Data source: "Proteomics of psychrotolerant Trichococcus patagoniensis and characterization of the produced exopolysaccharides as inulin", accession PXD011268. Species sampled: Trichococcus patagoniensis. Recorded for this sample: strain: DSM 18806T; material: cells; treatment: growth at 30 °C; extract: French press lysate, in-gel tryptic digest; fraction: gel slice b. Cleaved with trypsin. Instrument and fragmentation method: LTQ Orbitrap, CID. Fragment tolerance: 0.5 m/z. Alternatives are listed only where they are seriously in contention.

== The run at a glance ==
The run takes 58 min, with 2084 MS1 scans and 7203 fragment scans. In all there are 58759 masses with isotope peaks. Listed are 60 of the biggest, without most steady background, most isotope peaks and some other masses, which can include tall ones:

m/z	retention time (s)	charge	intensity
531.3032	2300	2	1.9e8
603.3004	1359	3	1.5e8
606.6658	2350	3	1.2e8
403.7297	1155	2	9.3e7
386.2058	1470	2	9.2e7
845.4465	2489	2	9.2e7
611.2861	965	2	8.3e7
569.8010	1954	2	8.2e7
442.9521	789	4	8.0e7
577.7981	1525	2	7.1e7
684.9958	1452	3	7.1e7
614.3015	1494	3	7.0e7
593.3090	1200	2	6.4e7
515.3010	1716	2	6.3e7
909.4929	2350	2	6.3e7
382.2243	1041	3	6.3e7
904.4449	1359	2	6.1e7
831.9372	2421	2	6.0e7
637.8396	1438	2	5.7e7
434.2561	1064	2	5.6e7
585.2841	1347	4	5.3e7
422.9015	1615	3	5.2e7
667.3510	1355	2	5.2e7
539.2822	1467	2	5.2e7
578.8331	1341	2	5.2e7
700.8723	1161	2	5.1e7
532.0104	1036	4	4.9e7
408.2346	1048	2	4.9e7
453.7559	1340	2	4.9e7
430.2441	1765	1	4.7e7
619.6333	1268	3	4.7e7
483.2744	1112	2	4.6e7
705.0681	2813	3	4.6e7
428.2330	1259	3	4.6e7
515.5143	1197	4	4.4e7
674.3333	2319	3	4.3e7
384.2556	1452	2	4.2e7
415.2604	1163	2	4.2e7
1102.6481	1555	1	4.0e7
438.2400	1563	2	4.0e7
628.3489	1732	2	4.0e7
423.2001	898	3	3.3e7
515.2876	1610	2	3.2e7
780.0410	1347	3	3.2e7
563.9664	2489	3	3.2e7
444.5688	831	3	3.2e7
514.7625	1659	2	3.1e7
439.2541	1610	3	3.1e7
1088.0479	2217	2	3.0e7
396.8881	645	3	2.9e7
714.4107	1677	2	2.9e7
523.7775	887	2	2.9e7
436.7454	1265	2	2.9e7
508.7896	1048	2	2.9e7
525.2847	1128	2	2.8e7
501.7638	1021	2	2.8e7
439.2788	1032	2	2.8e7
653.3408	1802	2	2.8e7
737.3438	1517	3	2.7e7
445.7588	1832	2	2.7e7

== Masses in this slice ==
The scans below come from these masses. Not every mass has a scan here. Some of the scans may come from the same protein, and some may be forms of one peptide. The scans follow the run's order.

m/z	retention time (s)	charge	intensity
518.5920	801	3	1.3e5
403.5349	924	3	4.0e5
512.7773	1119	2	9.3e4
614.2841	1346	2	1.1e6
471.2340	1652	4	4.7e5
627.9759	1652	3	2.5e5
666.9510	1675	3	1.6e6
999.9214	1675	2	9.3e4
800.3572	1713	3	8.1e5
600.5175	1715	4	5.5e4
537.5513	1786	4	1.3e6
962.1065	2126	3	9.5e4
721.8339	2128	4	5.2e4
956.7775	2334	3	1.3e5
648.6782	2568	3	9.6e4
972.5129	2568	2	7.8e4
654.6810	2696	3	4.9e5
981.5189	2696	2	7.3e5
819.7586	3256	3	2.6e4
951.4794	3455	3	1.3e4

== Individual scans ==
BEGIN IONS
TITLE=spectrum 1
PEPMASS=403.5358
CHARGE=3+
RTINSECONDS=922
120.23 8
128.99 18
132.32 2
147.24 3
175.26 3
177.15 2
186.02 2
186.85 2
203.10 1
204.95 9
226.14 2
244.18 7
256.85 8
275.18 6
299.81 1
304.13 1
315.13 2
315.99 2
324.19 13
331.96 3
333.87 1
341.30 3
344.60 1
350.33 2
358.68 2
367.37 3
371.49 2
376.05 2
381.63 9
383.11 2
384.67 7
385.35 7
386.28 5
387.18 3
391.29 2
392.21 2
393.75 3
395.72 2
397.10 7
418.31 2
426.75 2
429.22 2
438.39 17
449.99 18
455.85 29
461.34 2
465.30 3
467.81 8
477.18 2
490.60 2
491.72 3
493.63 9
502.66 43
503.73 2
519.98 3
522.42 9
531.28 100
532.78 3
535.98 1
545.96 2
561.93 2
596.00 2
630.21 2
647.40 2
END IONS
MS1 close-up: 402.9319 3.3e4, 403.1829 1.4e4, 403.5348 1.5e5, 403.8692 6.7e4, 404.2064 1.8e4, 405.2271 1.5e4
Ions assigned:
147.24  y1
324.19  y5++
381.63  y6++
438.39  y7++
502.66  y8++
531.28  y9++
204.95  b2
128.99  y1-H2O
522.42  y9-H2O++
177.15  a2
Interpretation: FGELDNERTK [very high]

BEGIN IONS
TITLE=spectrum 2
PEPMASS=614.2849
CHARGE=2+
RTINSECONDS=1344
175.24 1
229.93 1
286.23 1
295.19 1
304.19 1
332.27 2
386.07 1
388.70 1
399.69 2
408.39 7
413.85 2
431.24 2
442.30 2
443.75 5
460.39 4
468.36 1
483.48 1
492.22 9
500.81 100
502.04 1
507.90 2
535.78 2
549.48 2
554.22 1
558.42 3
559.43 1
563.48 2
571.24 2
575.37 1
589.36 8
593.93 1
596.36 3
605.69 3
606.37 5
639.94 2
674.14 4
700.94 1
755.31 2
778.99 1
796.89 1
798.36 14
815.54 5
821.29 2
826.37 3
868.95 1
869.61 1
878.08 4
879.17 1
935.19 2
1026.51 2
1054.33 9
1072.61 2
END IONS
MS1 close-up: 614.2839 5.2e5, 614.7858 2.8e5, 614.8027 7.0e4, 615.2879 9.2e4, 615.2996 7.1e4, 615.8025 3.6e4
Ions assigned:
674.14  y6
878.08  b7-H2O
Interpretation: EYNFDQVGQK [high]

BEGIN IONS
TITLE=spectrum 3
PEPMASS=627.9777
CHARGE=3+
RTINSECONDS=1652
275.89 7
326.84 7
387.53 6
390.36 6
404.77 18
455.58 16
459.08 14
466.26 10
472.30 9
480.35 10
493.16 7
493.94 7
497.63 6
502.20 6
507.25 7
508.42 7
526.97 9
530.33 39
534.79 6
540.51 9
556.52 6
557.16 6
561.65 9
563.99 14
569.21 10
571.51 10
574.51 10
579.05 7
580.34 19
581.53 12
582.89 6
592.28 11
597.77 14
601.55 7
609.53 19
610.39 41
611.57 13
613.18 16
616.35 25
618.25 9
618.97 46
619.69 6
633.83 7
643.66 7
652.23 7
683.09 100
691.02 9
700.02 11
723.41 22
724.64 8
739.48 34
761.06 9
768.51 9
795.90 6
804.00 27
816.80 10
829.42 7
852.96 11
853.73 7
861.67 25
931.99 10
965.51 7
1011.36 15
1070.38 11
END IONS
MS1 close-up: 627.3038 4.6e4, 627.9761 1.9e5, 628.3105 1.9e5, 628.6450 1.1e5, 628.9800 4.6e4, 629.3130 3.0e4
Ions assigned:
466.26  y4
723.41  y7
965.51  y9
561.65  y10++
618.97  y11++
683.09  y12++
739.48  y13++
804.00  y14++
861.67  y15++
275.89  b2
580.34  b9++
652.23  b11++
571.51  b9-H2O++
700.02  b12-H2O++
618.25  y6-H2O or a5
Interpretation: C[Carbamidomethyl]DEIKDRIESGIYAGR [very high]

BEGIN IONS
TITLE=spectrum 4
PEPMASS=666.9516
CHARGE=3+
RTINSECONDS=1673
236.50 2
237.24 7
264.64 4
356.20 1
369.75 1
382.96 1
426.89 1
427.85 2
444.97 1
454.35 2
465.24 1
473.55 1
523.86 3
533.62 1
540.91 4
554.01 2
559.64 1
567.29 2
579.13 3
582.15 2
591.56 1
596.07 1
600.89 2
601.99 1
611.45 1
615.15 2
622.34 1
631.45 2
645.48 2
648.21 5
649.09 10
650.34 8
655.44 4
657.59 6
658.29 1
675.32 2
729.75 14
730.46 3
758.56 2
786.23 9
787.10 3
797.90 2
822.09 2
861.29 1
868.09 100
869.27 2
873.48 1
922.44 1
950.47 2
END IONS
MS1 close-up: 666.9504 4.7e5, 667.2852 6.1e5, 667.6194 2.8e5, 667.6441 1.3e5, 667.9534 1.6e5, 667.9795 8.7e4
Ions assigned:
648.21  y10++
786.23  y12++
868.09  y13++
427.85  b3
729.75  y11++ or b11++
Interpretation: TYYIYNVC[Carbamidomethyl]DHEAC[Carbamidomethyl]YK [very high]

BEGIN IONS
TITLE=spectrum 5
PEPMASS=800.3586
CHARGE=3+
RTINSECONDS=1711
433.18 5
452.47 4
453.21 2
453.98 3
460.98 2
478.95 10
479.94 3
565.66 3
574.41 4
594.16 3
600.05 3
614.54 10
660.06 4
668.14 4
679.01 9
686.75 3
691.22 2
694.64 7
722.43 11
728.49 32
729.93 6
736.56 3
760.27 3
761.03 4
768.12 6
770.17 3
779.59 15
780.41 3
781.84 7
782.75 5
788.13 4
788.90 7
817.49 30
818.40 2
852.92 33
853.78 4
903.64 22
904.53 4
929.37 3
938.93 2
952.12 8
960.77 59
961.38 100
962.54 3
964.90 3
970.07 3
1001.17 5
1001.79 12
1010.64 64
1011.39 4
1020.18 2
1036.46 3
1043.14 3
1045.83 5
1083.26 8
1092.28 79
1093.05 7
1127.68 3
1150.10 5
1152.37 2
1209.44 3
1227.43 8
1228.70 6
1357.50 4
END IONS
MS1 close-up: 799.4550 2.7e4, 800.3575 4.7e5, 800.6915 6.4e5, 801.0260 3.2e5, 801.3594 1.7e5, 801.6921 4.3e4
Ions assigned:
1227.43  y10
614.54  y10++
679.01  y11++
760.27  y12++
817.49  y13++
852.92  y14++
903.64  y15++
961.38  y16++
1010.64  y17++
1092.28  y18++
728.49  y18+++
478.95  b4
594.16  b5
1043.14  b9
722.43  y18-H2O+++
460.98  b4-H2O
952.12  y16-H2O++ or y16-NH3++
1001.79  y17-NH3++ or y17-H2O++
479.94  b4 M+1
Interpretation: TDYVDTANYEPEDTAKFEYK [very high]

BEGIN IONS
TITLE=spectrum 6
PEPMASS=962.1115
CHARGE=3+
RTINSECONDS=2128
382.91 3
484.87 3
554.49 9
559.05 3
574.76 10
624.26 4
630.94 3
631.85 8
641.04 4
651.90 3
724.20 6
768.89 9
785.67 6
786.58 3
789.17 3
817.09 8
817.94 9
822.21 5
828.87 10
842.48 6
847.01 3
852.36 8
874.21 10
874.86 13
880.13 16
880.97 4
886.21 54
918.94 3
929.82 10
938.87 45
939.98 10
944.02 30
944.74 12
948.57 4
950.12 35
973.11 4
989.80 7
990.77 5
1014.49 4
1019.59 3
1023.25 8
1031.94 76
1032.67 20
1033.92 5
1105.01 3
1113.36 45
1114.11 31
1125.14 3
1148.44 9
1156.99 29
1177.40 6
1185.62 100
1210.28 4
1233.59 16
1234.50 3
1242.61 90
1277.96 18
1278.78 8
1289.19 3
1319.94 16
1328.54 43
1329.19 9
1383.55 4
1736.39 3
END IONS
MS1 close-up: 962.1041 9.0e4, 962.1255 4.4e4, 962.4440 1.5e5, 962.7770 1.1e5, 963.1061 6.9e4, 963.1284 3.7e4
Ions assigned:
1019.59  y8
1148.44  y9
574.76  y9++
874.86  y14++
938.87  y15++
1031.94  y16++
1113.36  y17++
1156.99  y18++
1185.62  y19++
1242.61  y20++
828.87  y20+++
1277.96  y21++
1328.54  y22++
886.21  y22+++
822.21  b8
1023.25  y16-H2O++
1233.59  b11-H2O or y20-H2O++
1319.94  y22-H2O++ or y22-NH3++
Interpretation: EVTANGSYWENGEWIETEPM[Oxidation]EIKR [very high]

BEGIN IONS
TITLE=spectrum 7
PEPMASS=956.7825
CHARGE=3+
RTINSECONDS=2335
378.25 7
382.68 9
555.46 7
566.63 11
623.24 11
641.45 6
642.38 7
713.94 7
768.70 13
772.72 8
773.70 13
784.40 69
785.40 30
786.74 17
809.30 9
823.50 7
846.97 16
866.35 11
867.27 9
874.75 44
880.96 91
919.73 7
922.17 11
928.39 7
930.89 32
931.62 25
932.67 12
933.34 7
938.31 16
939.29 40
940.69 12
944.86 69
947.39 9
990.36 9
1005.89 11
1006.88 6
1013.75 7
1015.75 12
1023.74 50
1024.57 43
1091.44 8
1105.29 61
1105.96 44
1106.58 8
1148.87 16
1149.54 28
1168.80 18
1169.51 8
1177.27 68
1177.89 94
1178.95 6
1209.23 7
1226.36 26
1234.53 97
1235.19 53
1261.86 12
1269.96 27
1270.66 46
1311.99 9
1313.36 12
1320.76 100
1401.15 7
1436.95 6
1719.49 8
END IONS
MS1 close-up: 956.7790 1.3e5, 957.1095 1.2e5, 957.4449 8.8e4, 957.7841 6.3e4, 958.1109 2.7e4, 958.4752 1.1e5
Against scan 6, this peptide measures about 15.99 Da lighter. Shifted by that mass, divided by the ion's charge: that scan's y15++ to 930.89, y16++ to 1023.74, y17++ to 1105.29, y18++ to 1148.87, y19++ to 1177.89.
Ions assigned:
623.24  y10++
809.30  y13++
866.35  y14++
930.89  y15++
1023.74  y16++
1105.29  y17++
1148.87  y18++
1177.89  y19++
1234.53  y20++
823.50  y20+++
1269.96  y21++
1320.76  y22++
880.96  y22+++
933.34  b16++
922.17  y15-H2O++
1168.80  y19-H2O++
641.45  b7-H2O
642.38  b7-NH3
990.36  b9-H2O
Interpretation: EVTANGSYWENGEWIETEPMEIKR [very high]

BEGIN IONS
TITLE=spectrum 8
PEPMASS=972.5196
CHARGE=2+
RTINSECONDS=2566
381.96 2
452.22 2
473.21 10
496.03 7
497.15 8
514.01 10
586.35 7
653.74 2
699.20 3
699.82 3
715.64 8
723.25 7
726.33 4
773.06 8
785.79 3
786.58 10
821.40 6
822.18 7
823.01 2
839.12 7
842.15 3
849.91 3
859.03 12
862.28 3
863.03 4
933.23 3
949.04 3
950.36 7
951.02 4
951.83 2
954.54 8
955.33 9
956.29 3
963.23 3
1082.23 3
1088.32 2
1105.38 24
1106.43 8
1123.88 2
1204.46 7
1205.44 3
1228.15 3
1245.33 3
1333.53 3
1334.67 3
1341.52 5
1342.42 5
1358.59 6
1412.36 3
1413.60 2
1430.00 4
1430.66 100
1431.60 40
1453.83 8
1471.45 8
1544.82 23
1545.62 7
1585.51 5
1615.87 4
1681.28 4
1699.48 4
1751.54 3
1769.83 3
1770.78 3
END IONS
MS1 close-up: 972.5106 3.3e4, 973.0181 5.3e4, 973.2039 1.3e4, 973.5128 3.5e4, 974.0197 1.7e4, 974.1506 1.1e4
Ions assigned:
473.21  y4
586.35  y5
699.20  y6
862.28  y7
1105.38  y9
1204.46  y10
1333.53  y11
1430.66  y12
1544.82  y13
773.06  y13++
859.03  y15++
514.01  b5
839.12  b8
1082.23  b10
1245.33  b11
1358.59  b12
1471.45  b13
1585.51  b14
1769.83  b16
1088.32  y9-NH3
381.96  b4-H2O
496.03  b5-H2O
497.15  b5-NH3
723.25  b7-NH3
822.18  b8-NH3
950.36  b9-NH3
1341.52  b12-NH3
823.01  b8-NH3 M+1
1106.43  y9 M+1
1205.44  y10 M+1
1431.60  y12 M+1
1545.62  y13 M+1
1770.78  b16 M+1
Interpretation: LNTANPEVQDYLLNIAR [very high]

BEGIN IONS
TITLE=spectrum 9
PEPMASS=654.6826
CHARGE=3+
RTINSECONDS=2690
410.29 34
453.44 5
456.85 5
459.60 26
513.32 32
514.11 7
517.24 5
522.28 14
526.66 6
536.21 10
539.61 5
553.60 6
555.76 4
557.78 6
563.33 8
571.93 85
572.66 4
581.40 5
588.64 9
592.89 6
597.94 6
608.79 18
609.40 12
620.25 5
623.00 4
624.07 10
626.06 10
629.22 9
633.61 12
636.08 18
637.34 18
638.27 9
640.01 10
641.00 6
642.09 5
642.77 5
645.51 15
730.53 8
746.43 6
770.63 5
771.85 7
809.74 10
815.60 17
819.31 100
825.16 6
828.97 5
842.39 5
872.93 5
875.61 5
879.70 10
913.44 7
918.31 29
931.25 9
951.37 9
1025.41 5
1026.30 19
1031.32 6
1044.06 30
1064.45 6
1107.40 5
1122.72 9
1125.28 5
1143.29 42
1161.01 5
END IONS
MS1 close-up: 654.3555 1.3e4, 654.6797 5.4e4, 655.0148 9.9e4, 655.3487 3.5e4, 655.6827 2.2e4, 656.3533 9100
Ions assigned:
819.31  y7
410.29  y7++
918.31  y8
459.60  y8++
1031.32  y9
931.25  b9
1143.29  b11
571.93  b11++
815.60  b15++
879.70  b16++
1026.30  b10-H2O
563.33  b11-H2O++
Interpretation: VLENVGMTSIVPIEFEGK [high]

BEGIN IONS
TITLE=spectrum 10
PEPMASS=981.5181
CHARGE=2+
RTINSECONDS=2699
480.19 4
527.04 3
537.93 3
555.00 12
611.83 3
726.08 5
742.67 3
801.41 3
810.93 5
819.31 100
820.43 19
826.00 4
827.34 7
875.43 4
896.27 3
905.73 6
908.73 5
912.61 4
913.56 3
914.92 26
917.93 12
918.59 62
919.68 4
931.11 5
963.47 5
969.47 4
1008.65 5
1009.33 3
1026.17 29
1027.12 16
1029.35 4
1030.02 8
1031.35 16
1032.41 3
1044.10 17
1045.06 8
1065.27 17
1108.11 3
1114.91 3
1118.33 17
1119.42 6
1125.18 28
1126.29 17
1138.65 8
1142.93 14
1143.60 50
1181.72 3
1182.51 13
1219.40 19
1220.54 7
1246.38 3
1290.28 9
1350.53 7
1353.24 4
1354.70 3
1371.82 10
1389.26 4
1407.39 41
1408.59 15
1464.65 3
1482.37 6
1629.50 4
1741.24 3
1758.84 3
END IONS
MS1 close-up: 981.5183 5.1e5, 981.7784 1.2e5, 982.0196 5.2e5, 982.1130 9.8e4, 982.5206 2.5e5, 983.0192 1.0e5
Same neutral mass as scan 9, at another charge and at about the same time. Recurring here: scan 9's b9, b11, y7, y8 and y9.
Ions assigned:
480.19  y4
819.31  y7
918.59  y8
1031.35  y9
1118.33  y10
1219.40  y11
1350.53  y12
1407.39  y13
810.93  y15++
875.43  y16++
555.00  b5
931.11  b9
1044.10  b10
1143.60  b11
1482.37  b14
1629.50  b15
1758.84  b16
537.93  b5-NH3
726.08  b7-NH3
827.34  b8-NH3
1026.17  b10-H2O
1125.18  b11-H2O
1464.65  b14-H2O
527.04  a5
820.43  y7 M+1
919.68  y8 M+1
1027.12  b10-H2O M+1
1032.41  y9 M+1
1045.06  b10 M+1
1119.42  y10 M+1
1126.29  b11-H2O M+1
1220.54  y11 M+1
Interpretation: VLENVGMTSIVPIEFEGK [very high]

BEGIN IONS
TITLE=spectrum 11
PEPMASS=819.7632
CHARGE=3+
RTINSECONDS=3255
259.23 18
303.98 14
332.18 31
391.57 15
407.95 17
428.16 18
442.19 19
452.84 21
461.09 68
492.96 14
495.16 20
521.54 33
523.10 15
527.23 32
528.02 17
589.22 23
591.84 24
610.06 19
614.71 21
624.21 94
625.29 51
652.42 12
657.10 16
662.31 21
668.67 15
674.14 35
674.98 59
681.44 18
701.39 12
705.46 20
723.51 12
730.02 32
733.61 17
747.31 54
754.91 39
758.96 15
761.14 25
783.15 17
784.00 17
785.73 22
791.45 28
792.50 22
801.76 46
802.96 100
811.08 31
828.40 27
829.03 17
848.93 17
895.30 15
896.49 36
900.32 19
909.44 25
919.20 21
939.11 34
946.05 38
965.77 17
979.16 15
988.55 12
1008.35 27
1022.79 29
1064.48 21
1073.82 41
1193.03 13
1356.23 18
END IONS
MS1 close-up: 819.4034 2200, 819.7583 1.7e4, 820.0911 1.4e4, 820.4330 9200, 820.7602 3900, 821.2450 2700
Ions assigned:
407.95  y7++
909.44  y18++
1022.79  y20++
527.23  b6
988.55  b11
Interpretation: AGITALLGSGFDPGVTSVFSAYAQK [high]

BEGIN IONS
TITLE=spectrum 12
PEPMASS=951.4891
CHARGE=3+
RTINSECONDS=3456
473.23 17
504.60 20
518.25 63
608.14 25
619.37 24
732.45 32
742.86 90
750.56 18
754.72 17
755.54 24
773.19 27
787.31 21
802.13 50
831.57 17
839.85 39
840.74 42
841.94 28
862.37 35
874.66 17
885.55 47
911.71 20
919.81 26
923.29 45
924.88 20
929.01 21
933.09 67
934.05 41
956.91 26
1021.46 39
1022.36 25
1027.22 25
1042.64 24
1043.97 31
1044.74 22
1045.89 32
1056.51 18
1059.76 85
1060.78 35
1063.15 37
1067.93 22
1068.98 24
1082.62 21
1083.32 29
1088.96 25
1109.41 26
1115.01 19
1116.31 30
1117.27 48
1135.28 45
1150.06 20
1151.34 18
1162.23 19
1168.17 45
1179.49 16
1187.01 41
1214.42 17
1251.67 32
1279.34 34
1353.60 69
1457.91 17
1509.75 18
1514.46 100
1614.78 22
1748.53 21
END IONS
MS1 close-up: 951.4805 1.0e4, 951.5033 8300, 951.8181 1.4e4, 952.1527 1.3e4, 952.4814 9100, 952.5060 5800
Ions assigned:
518.25  y4
619.37  y5
732.45  y6
831.57  y7
787.31  y15++
1168.17  b24++
1353.60  b27++
1082.62  y21-H2O++
473.23  a5
1251.67  b26-H2O++ or a13
Interpretation: EVGSQAVSYTTGVPAMIGAAMVLTGQWK [high]

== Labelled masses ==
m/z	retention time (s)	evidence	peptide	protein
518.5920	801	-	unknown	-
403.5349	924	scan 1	FGELDNERTK	purL
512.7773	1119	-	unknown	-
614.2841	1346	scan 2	EYNFDQVGQK	Carboxynorspermidine dehydrogenase (A0A2T5IAU4)
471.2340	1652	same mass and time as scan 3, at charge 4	C[Carbamidomethyl]DEIKDRIESGIYAGR	Carboxynorspermidine dehydrogenase (A0A2T5IAU4)
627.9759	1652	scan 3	C[Carbamidomethyl]DEIKDRIESGIYAGR	Carboxynorspermidine dehydrogenase (A0A2T5IAU4)
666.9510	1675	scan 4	TYYIYNVC[Carbamidomethyl]DHEAC[Carbamidomethyl]YK	Carboxynorspermidine dehydrogenase (A0A2T5IAU4)
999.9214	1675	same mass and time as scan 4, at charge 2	TYYIYNVC[Carbamidomethyl]DHEAC[Carbamidomethyl]YK	Carboxynorspermidine dehydrogenase (A0A2T5IAU4)
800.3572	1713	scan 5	TDYVDTANYEPEDTAKFEYK	Carboxynorspermidine dehydrogenase (A0A2T5IAU4)
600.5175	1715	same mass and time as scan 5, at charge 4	TDYVDTANYEPEDTAKFEYK	Carboxynorspermidine dehydrogenase (A0A2T5IAU4)
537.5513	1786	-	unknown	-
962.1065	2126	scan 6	EVTANGSYWENGEWIETEPM[Oxidation]EIKR	Carboxynorspermidine dehydrogenase (A0A2T5IAU4)
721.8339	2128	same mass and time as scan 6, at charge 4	EVTANGSYWENGEWIETEPM[Oxidation]EIKR	Carboxynorspermidine dehydrogenase (A0A2T5IAU4)
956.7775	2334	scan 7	EVTANGSYWENGEWIETEPMEIKR	Carboxynorspermidine dehydrogenase (A0A2T5IAU4)
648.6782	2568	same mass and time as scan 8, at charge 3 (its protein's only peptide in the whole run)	LNTANPEVQDYLLNIAR	Glycosidase (A0A2T5INQ6) (rests on one peptide)
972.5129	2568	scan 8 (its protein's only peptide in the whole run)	LNTANPEVQDYLLNIAR	Glycosidase (A0A2T5INQ6) (rests on one peptide)
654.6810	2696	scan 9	VLENVGMTSIVPIEFEGK	Carboxynorspermidine dehydrogenase (A0A2T5IAU4)
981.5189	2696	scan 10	VLENVGMTSIVPIEFEGK	Carboxynorspermidine dehydrogenase (A0A2T5IAU4)
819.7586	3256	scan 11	AGITALLGSGFDPGVTSVFSAYAQK	Carboxynorspermidine dehydrogenase (A0A2T5IAU4)
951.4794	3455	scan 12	EVGSQAVSYTTGVPAMIGAAMVLTGQWK	Carboxynorspermidine dehydrogenase (A0A2T5IAU4)

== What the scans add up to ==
- Scans 2, 3, 4, 5, 6, 7, 9, 10, 11 and 12: 8 peptides of Carboxynorspermidine dehydrogenase (C8U37_12522, A0A2T5IAU4). These scans cover residues 40-55, 104-123, 135-159, 194-227, 266-283 and 325-367 of its 403 residues.